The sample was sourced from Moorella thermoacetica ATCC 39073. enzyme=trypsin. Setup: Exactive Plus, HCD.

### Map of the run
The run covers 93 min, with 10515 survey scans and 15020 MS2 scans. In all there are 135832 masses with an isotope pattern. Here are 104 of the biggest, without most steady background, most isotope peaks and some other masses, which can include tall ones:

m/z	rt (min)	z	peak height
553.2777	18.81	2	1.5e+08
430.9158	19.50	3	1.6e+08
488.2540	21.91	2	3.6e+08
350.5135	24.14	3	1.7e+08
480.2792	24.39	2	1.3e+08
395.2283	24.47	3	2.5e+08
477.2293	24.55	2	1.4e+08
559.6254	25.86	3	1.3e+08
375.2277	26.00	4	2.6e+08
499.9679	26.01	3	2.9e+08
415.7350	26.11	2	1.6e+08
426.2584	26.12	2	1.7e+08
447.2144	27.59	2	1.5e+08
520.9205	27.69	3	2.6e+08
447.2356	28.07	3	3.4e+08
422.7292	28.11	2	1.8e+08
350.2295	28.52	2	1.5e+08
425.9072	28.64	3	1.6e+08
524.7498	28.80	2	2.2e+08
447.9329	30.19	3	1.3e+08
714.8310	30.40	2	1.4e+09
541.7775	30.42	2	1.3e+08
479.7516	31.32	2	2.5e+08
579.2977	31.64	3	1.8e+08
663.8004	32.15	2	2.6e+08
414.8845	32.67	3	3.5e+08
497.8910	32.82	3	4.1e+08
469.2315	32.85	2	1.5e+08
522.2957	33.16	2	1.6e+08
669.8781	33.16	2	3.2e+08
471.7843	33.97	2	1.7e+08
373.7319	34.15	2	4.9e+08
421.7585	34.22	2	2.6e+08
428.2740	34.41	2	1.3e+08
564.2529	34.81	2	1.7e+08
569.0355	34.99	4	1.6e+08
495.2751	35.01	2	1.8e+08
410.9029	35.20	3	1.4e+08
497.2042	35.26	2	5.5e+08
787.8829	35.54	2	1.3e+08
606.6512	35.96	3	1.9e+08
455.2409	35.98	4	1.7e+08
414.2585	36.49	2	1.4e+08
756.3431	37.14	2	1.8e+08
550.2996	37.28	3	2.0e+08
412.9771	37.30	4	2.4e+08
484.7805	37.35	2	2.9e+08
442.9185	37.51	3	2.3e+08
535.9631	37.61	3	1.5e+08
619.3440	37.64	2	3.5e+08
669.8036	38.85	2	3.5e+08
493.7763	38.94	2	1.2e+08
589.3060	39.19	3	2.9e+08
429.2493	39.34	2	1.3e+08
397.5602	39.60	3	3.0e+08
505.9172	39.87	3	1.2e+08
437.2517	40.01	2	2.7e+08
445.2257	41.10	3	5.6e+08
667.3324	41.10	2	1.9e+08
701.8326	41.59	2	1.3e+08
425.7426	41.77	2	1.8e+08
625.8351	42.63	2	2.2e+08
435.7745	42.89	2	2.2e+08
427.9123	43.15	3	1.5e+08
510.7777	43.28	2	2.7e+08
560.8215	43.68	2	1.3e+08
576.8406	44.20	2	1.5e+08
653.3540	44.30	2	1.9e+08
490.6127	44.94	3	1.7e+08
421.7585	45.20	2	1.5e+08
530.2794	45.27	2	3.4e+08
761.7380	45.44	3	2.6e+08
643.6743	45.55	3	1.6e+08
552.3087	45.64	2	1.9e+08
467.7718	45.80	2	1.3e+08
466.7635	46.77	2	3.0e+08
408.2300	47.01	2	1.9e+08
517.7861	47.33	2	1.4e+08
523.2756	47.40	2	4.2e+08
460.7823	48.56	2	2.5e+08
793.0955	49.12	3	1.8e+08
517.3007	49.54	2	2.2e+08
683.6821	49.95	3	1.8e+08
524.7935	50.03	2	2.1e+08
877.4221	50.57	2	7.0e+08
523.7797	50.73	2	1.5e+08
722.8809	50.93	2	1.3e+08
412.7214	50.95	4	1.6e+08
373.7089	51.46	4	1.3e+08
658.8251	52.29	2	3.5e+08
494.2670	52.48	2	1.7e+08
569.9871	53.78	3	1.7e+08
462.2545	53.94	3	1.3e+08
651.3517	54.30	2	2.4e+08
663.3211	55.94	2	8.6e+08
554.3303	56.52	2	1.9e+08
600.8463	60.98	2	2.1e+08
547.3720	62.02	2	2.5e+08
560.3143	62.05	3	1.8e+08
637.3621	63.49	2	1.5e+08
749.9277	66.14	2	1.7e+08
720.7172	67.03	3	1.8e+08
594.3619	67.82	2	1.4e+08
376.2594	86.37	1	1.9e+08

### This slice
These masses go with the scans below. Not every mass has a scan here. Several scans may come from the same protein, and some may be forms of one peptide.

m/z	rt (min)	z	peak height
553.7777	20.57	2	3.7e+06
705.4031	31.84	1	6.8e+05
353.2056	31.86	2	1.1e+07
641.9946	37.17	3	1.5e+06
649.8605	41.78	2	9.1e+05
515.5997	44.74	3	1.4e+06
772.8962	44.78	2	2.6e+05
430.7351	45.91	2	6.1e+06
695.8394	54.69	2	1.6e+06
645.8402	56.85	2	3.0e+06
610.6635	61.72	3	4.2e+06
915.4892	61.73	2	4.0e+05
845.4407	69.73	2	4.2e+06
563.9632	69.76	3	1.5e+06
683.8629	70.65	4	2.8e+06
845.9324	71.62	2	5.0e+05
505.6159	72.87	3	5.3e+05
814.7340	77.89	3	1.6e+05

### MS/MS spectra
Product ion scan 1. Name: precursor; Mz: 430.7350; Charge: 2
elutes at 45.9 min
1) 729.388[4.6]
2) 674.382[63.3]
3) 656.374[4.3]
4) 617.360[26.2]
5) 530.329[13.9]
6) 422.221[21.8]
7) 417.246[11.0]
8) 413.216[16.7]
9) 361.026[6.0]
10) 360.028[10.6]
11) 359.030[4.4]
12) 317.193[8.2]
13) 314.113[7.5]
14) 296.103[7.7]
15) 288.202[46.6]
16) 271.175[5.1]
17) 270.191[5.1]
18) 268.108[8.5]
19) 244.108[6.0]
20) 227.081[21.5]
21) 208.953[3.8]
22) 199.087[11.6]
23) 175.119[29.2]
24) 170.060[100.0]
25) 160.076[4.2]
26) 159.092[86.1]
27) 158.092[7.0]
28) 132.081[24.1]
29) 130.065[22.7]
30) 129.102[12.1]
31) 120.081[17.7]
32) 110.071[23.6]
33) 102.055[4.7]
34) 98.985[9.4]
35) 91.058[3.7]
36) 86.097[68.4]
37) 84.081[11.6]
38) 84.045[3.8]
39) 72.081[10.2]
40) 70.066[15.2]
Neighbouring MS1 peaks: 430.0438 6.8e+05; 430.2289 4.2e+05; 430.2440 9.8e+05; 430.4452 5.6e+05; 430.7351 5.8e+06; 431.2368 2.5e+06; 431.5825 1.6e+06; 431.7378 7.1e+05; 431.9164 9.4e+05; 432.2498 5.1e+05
Sequences that fit:
* WGSLEIR 0.99
Protein: Glycine--tRNA ligase beta subunit (glyS, Q2RKV5)
Ion assignments: {"immonium E-H2O": 84.045, "immonium L/I": 86.097, "immonium E": 102.055, "y1-NH3": 158.092, "immonium W": 159.092, "y1": 175.119, "b2": 244.108, "y2-H2O": 270.191, "y2-NH3": 271.175, "y2": 288.202, "y3": 417.246, "precursor-NH3(2+)": 422.221, "y4": 530.329, "y5": 617.360, "y6-H2O": 656.374, "y6": 674.382}

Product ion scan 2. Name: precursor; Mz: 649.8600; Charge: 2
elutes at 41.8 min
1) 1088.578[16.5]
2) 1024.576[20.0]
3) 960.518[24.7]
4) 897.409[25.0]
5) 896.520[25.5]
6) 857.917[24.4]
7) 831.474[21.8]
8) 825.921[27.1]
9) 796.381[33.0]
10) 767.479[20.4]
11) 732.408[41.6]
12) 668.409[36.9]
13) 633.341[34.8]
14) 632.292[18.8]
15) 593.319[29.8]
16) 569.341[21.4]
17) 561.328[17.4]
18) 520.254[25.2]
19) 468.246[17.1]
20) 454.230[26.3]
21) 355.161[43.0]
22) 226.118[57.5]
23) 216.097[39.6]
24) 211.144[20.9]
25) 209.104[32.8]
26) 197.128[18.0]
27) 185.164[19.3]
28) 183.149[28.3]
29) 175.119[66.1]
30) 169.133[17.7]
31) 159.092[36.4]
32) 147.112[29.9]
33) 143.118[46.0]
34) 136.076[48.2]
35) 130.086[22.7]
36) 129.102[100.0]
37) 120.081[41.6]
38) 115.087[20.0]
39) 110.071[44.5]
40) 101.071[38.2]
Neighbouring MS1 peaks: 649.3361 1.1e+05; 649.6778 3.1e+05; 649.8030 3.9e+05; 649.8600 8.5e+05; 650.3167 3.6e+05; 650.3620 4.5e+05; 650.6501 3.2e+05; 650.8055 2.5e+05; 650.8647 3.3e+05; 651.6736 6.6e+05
Sequences that fit:
* LPQEVVITPM(+15.99)R 0.99
Protein: Glycine--tRNA ligase beta subunit (glyS, Q2RKV5)
Ion assignments: {"immonium Q": 101.071, "y1": 175.119, "a2": 183.149, "b2": 211.144, "PQE internal": 355.161, "PQEV internal": 454.230, "b4": 468.246, "y4": 520.254, "y5-CH4SO": 569.341, "y10(2+)": 593.319, "y5": 633.341, "y6-CH4SO": 668.409, "y6": 732.408, "y7-CH4SO": 767.479, "y7": 831.474, "y8-CH4SO": 896.520, "y8": 960.518, "y9-CH4SO": 1024.576, "y9": 1088.578}

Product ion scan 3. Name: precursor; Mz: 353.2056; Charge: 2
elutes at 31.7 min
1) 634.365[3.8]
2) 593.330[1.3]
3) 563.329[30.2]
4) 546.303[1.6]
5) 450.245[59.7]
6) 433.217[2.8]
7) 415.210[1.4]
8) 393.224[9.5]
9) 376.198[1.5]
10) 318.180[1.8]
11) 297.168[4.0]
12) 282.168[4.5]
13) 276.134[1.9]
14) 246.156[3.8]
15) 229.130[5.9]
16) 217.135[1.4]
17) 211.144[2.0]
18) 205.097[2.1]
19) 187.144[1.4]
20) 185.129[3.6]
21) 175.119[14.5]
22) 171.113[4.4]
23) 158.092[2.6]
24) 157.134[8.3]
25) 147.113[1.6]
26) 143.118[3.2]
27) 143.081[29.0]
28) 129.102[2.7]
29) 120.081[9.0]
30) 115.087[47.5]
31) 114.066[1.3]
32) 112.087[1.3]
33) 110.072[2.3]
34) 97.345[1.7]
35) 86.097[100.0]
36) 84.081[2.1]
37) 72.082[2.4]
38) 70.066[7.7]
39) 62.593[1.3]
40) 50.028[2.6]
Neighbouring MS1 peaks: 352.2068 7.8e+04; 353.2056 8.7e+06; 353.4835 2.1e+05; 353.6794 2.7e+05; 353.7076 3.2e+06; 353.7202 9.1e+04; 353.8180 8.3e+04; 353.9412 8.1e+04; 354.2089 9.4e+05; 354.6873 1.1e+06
Sequences that fit:
* AALGFAR 0.99
Protein: Glycine--tRNA ligase beta subunit (glyS, Q2RKV5)
Ion assignments: {"immonium L/I": 86.097, "immonium R-NH3": 112.087, "a2": 115.087, "immonium F": 120.081, "b2": 143.081, "LG-CO internal": 143.118, "AL-CO internal": 157.134, "y1-NH3": 158.092, "LG internal": 171.113, "y1": 175.119, "AL internal": 185.129, "GF internal": 205.097, "y2-NH3": 229.130, "y2": 246.156, "GFA internal": 276.134, "y5(2+)": 282.168, "LGF internal": 318.180, "y3-NH3": 376.198, "y3": 393.224, "y4-NH3": 433.217, "y4": 450.245, "y5-NH3": 546.303, "y5": 563.329, "y6": 634.365}

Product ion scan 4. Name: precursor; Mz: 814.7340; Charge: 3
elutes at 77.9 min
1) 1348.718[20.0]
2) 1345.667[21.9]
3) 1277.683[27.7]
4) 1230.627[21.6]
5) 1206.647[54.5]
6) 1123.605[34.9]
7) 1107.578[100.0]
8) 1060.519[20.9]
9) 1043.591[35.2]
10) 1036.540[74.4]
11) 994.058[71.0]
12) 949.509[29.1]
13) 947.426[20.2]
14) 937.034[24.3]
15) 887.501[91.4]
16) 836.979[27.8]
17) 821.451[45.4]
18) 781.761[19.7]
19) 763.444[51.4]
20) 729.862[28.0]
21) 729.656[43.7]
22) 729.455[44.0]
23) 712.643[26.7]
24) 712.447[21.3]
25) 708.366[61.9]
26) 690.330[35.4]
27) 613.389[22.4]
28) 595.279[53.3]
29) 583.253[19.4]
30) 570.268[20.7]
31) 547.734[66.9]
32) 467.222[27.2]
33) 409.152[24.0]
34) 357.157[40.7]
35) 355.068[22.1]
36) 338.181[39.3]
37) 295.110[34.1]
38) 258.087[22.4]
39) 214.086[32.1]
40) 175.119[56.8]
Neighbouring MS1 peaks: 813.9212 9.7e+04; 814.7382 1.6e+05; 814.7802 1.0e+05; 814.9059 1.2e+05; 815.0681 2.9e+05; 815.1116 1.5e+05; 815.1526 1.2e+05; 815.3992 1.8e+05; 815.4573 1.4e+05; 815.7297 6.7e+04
Sequences that fit:
* FM(+15.99)NPALEQM(+15.99)AAVASQLLQEYR 0.99
Protein: Glycine--tRNA ligase beta subunit (glyS, Q2RKV5)
Ion assignments: {"y1": 175.119, "b2": 295.110, "y2": 338.181, "b3": 409.152, "y3": 467.222, "y4": 595.279, "b6": 690.330, "y5": 708.366, "y6": 821.451, "b8": 947.426, "y7": 949.509, "y8": 1036.540, "y9": 1107.578, "y10": 1206.647, "y11": 1277.683, "y12": 1348.718}

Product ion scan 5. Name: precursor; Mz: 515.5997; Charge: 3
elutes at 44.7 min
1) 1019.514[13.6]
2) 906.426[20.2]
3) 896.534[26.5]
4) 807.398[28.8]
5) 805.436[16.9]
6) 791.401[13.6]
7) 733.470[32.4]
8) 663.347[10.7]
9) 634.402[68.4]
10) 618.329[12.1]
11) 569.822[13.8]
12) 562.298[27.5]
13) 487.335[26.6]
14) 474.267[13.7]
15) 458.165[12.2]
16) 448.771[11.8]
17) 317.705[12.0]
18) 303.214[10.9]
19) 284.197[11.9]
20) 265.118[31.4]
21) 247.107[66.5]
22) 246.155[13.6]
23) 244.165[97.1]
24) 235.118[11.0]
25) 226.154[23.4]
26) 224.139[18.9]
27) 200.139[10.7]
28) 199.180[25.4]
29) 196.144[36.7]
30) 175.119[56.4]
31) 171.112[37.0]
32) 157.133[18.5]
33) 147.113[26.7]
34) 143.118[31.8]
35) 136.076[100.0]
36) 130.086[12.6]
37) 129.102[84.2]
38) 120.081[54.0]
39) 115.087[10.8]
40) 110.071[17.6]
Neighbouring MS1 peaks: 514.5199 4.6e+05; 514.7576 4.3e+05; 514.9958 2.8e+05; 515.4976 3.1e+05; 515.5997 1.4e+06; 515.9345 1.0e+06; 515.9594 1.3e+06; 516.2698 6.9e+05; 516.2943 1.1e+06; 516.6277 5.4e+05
Sequences that fit:
* EYNGGQYVFAIKR 0.99
Protein: Glycine--tRNA ligase beta subunit (glyS, Q2RKV5)
Ion assignments: {"immonium F": 120.081, "immonium Y": 136.076, "y1": 175.119, "y3-NH3(2+)": 200.139, "a2": 265.118, "y2": 303.214, "y5(2+)": 317.705, "y7(2+)": 448.771, "y4": 487.335, "y10(2+)": 569.822, "y11-NH3(2+)": 618.329, "y5": 634.402, "y6": 733.470, "y7": 896.534}

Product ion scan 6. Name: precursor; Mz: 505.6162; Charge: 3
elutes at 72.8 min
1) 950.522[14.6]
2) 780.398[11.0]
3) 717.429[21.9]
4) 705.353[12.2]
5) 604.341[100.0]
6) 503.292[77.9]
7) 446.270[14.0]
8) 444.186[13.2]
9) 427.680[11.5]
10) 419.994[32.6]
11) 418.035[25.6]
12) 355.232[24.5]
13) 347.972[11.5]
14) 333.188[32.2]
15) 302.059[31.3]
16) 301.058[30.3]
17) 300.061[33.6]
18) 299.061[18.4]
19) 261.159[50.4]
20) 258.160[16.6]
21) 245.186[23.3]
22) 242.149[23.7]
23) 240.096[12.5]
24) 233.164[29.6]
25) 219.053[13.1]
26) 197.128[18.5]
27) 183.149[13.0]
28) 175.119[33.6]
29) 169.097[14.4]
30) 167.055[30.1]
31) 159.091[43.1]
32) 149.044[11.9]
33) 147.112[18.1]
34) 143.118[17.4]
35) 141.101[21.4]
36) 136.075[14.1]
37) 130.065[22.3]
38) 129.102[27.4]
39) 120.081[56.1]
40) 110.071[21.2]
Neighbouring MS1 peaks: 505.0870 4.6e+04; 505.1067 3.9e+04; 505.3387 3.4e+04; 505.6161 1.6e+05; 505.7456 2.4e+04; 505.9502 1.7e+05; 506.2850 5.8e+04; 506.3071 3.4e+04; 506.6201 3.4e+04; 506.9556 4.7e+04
Sequences that fit:
* QLIWEQITGLASR 0.99
Protein: Glycine--tRNA ligase beta subunit (glyS, Q2RKV5)
Ion assignments: {"immonium W": 159.091, "y1": 175.119, "b2": 242.149, "y3": 333.188, "b3": 355.232, "WEQ internal": 444.186, "y4": 446.270, "y5": 503.292, "y6": 604.341, "y7": 717.429, "b6-H2O": 780.398}

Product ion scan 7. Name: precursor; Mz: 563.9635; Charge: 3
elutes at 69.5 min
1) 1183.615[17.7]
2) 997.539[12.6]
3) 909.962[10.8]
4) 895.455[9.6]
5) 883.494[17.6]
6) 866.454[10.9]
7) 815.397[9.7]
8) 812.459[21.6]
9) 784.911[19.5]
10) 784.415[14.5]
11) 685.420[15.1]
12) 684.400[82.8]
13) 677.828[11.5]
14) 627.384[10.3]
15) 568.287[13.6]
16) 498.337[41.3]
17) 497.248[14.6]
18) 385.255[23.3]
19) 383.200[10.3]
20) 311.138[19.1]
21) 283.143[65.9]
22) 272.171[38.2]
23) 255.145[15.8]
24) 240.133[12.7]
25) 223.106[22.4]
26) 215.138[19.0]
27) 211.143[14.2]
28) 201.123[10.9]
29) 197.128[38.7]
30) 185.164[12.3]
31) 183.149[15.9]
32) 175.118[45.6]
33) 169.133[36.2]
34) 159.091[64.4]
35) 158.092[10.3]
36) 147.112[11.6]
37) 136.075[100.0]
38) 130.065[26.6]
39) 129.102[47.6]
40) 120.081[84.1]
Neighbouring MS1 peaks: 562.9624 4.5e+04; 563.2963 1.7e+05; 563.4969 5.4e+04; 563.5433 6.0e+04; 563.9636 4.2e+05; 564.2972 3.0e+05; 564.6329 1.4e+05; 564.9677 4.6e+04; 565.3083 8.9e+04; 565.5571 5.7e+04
Sequences that fit:
* YFPVWNAQGELLPR 0.99
Protein: Glycine--tRNA ligase beta subunit (glyS, Q2RKV5)
Ion assignments: {"immonium F": 120.081, "immonium Y": 136.075, "y1-NH3": 158.092, "immonium W": 159.091, "PV-CO internal": 169.133, "y1": 175.118, "LP-CO internal": 183.149, "PV internal": 197.128, "LP internal": 211.143, "y2-NH3": 255.145, "y2": 272.171, "a2": 283.143, "b2": 311.138, "y3": 385.255, "PVWN internal": 497.248, "y4": 498.337, "PVWNA internal": 568.287, "y5": 627.384, "y6": 684.400, "y7": 812.459, "y8": 883.494, "y9": 997.539, "y10": 1183.615}

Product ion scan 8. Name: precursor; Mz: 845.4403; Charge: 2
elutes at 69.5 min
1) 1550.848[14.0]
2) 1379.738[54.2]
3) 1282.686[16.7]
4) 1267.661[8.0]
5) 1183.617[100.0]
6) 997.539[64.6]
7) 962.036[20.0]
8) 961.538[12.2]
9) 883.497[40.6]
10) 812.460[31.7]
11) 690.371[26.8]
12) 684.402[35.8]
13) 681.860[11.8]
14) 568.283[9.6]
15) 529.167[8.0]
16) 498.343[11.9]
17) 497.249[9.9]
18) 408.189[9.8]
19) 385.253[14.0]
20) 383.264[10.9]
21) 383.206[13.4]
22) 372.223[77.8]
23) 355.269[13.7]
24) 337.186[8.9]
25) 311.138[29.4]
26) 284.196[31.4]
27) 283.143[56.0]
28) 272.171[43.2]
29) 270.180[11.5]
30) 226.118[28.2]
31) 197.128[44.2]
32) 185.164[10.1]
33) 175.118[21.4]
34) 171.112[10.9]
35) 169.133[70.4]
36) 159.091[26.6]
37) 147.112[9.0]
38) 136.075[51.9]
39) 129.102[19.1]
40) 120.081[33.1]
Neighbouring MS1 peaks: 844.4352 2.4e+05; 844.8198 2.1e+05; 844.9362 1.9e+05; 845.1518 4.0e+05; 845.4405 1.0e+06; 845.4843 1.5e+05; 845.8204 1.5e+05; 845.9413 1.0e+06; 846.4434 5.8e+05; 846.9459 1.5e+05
Same neutral mass as scan 7, at another charge and at about the same time. Shared peaks include scan 7's y2, y3, y4, y6, y7, y8, y9 and y10.
Sequences that fit:
* YFPVWNAQGELLPR 0.99
Protein: Glycine--tRNA ligase beta subunit (glyS, Q2RKV5)
Ion assignments: {"immonium F": 120.081, "immonium Y": 136.075, "immonium W": 159.091, "PV-CO internal": 169.133, "y1": 175.118, "PV internal": 197.128, "y2": 272.171, "a2": 283.143, "b2": 311.138, "PVW internal": 383.206, "y3": 385.253, "b3": 408.189, "PVWN internal": 497.249, "y4": 498.343, "PVWNA internal": 568.283, "y12-NH3(2+)": 681.860, "y6": 684.402, "y12(2+)": 690.371, "y7": 812.460, "y8": 883.497, "y9": 997.539, "y10": 1183.617, "y11": 1282.686, "y12": 1379.738}

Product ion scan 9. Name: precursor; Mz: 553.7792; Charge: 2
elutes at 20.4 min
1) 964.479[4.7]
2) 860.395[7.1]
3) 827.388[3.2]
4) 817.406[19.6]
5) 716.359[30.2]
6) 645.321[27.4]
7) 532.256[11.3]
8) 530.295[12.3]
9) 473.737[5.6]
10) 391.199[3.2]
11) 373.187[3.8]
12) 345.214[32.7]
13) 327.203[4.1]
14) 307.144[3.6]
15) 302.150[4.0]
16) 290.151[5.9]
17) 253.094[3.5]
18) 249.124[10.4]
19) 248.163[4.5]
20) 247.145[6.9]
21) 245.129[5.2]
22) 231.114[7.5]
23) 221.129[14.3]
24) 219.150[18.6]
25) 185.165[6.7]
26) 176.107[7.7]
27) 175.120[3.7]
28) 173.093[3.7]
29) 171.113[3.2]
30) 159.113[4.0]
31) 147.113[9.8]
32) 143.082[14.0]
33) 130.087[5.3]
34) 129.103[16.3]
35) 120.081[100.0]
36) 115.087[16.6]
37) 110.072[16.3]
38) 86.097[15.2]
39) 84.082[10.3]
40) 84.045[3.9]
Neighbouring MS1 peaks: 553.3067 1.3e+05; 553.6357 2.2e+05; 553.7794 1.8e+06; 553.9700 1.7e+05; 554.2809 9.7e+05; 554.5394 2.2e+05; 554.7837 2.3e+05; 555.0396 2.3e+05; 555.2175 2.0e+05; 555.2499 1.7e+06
Sequences that fit:
* AAFTADGQPTK 0.99
Protein: Glycine--tRNA ligase beta subunit (glyS, Q2RKV5)
Ion assignments: {"immonium Q-NH3": 84.045, "immonium K-NH3": 84.082, "a2": 115.087, "immonium F": 120.081, "y1-H2O": 129.103, "y1-NH3": 130.087, "b2": 143.082, "y1": 147.113, "TA internal": 173.093, "FT-CO internal": 221.129, "FT-H2O internal": 231.114, "y2": 248.163, "FT internal": 249.124, "b3": 290.151, "y3-H2O": 327.203, "y3": 345.214, "b4-H2O": 373.187, "b4": 391.199, "y9-H2O(2+)": 473.737, "y5": 530.295, "y6": 645.321, "y7": 716.359, "y8": 817.406, "y9": 964.479}

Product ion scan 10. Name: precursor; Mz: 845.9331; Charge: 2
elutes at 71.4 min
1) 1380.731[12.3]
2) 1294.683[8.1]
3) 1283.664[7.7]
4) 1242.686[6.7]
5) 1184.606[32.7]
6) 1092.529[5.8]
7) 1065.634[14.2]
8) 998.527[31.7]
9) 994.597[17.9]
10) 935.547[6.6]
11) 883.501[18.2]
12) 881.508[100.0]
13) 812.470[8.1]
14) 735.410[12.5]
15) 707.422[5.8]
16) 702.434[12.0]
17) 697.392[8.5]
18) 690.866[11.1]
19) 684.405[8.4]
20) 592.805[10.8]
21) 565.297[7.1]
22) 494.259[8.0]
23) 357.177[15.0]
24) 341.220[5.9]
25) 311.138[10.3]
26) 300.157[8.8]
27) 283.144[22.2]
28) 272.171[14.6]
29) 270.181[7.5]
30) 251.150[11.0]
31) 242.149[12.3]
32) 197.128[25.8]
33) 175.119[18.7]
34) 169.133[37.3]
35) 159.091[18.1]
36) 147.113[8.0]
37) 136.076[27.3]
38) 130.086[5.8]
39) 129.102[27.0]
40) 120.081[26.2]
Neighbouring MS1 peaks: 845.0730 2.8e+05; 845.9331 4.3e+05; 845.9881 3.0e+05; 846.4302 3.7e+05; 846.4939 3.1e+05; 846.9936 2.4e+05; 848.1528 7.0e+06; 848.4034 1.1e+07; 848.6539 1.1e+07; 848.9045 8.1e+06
Against scan 7, this peptide measures about 0.98 Da heavier. Recurring here: that scan's b2, y1, y2, y6, y7 and y8. Shifted by that mass: that scan's y9 to 998.527, y10 to 1184.606.
Sequences that fit:
* YFPVWN(+0.98)AQGELLPR 0.99
Protein: Glycine--tRNA ligase beta subunit (glyS, Q2RKV5)
Ion assignments: {"immonium F": 120.081, "immonium Y": 136.076, "immonium W": 159.091, "PV-CO internal": 169.133, "y1": 175.119, "PV internal": 197.128, "y2": 272.171, "a2": 283.144, "GEL internal": 300.157, "b2": 311.138, "y10(2+)": 592.805, "y6": 684.405, "y12(2+)": 690.866, "y7": 812.470, "y8": 883.501, "y9": 998.527, "y10": 1184.606, "y11": 1283.664, "y12": 1380.731}

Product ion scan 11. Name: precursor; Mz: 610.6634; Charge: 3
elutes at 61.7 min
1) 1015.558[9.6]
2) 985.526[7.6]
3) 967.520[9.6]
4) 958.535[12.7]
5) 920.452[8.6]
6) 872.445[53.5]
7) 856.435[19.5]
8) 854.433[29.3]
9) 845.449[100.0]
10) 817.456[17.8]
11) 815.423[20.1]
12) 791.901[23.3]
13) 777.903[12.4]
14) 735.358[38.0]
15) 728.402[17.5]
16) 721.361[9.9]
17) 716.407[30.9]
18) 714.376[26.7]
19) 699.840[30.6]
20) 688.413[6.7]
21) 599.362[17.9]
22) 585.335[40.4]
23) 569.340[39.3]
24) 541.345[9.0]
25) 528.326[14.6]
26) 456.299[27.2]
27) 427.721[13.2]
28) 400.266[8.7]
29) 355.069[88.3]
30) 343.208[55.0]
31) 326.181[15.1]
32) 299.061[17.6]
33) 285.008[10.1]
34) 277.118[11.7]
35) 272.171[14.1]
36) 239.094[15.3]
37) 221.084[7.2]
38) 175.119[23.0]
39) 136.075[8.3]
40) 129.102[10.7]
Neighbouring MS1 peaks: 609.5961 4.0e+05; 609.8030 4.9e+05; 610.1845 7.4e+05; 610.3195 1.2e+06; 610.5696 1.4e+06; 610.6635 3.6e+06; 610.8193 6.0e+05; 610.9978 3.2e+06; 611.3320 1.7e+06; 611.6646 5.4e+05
Sequences that fit:
* ARDLIFEIGTEEIPAR 0.99
Protein: Glycine--tRNA ligase beta subunit (glyS, Q2RKV5)
Ion assignments: {"y1": 175.119, "FE internal": 277.118, "y3-NH3": 326.181, "y3": 343.208, "y8-H2O(2+)": 427.721, "a5": 541.345, "b5": 569.340, "y5": 585.335, "a6": 688.413, "y6": 714.376, "b6": 716.407, "y7": 815.423, "a7": 817.456, "b7": 845.449, "y8-H2O": 854.433, "y8": 872.445, "b8": 958.535, "y9-H2O": 967.520, "y9": 985.526, "b9": 1015.558}

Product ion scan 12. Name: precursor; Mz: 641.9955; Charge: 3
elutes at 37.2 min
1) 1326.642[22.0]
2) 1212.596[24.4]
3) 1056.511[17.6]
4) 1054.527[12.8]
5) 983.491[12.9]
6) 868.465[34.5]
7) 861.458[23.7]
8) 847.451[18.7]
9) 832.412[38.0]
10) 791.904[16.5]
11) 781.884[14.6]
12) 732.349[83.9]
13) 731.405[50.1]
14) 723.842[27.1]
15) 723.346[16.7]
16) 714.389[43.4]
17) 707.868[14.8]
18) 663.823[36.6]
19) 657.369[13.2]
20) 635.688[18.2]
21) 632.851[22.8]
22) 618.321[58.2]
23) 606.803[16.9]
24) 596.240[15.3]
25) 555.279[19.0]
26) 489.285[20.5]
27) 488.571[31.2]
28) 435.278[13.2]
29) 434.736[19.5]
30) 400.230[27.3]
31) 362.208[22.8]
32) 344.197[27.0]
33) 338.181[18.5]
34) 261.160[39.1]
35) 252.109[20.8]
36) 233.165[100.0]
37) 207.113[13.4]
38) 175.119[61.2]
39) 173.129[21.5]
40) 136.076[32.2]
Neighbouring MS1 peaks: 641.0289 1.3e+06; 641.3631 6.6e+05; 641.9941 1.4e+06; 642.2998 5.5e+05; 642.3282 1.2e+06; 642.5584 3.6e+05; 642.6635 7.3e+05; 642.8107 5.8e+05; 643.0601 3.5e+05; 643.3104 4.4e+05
Sequences that fit:
* FITVHNGTADHLENISR 0.99
Protein: Glycine--tRNA ligase beta subunit (glyS, Q2RKV5)
Ion assignments: {"y1": 175.119, "a2": 233.165, "HN internal": 252.109, "b2": 261.160, "TVH internal": 338.181, "b3-H2O": 344.197, "b3": 362.208, "y7(2+)": 434.736, "y15(3+)": 555.279, "y11(2+)": 606.803, "y5": 618.321, "y12(2+)": 663.823, "y13-H2O(2+)": 723.346, "y13-NH3(2+)": 723.842, "y6": 731.405, "y13(2+)": 732.349, "y14(2+)": 781.884, "y15(2+)": 832.412, "y7": 868.465, "y8": 983.491, "y9": 1054.527, "b10": 1056.511, "y11": 1212.596, "y12": 1326.642}

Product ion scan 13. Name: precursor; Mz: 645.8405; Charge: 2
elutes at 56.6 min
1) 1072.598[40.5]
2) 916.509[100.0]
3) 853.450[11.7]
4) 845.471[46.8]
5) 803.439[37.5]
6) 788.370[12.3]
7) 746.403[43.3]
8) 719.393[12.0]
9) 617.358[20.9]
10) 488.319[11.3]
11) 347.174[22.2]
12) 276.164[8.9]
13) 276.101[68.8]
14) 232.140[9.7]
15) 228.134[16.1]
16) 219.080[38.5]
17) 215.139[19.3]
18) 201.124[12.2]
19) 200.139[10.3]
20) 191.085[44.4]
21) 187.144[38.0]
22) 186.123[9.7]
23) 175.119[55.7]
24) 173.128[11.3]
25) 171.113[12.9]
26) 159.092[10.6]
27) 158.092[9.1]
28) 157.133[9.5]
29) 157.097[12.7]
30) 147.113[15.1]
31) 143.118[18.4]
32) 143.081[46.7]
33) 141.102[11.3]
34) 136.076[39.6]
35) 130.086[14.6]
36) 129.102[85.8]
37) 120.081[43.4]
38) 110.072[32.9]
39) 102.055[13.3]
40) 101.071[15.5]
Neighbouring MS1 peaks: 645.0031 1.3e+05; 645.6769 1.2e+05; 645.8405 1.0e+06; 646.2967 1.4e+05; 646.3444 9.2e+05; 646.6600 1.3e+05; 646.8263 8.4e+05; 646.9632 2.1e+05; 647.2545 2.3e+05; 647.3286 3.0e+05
Sequences that fit:
* SMGVAVEELVTR 0.99
Protein: Glycine--tRNA ligase beta subunit (glyS, Q2RKV5)
Ion assignments: {"immonium E": 102.055, "GV-CO internal": 129.102, "VA-CO internal": 143.118, "GV internal": 157.097, "y1-NH3": 158.092, "VA internal": 171.113, "VT-CO internal": 173.128, "y1": 175.119, "a2": 191.085, "VT internal": 201.124, "b2": 219.080, "GVA internal": 228.134, "b3": 276.101, "y2": 276.164, "y4": 488.319, "y5": 617.358, "y6": 746.403, "y7": 845.471, "y8": 916.509, "y10": 1072.598}

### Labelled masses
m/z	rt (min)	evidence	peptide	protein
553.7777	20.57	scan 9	AAFTADGQPTK	glyS
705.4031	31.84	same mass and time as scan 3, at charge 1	AALGFAR	glyS
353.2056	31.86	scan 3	AALGFAR	glyS
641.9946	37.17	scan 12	FITVHNGTADHLENISR	glyS
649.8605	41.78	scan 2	LPQEVVITPM(+15.99)R	glyS
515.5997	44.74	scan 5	EYNGGQYVFAIKR	glyS
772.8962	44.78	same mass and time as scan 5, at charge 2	EYNGGQYVFAIKR	glyS
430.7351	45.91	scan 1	WGSLEIR	glyS
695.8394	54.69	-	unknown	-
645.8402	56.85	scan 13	SMGVAVEELVTR	glyS
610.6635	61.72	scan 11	ARDLIFEIGTEEIPAR	glyS
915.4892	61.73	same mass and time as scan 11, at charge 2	ARDLIFEIGTEEIPAR	glyS
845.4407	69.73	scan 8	YFPVWNAQGELLPR	glyS
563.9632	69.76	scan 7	YFPVWNAQGELLPR	glyS
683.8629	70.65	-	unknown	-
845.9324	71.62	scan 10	YFPVWN(+0.98)AQGELLPR	glyS
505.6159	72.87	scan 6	QLIWEQITGLASR	glyS
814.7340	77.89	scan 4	FM(+15.99)NPALEQM(+15.99)AAVASQLLQEYR	glyS

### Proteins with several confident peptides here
- Scans 1, 2, 3, 4, 5, 6, 7, 8, 9, 10, 11, 12 and 13: 11 peptides of Glycine--tRNA ligase beta subunit (glyS, Q2RKV5). These scans cover residues 2-38, 78-120, 149-155, 222-234, 270-280 and 285-315 of its 694 residues.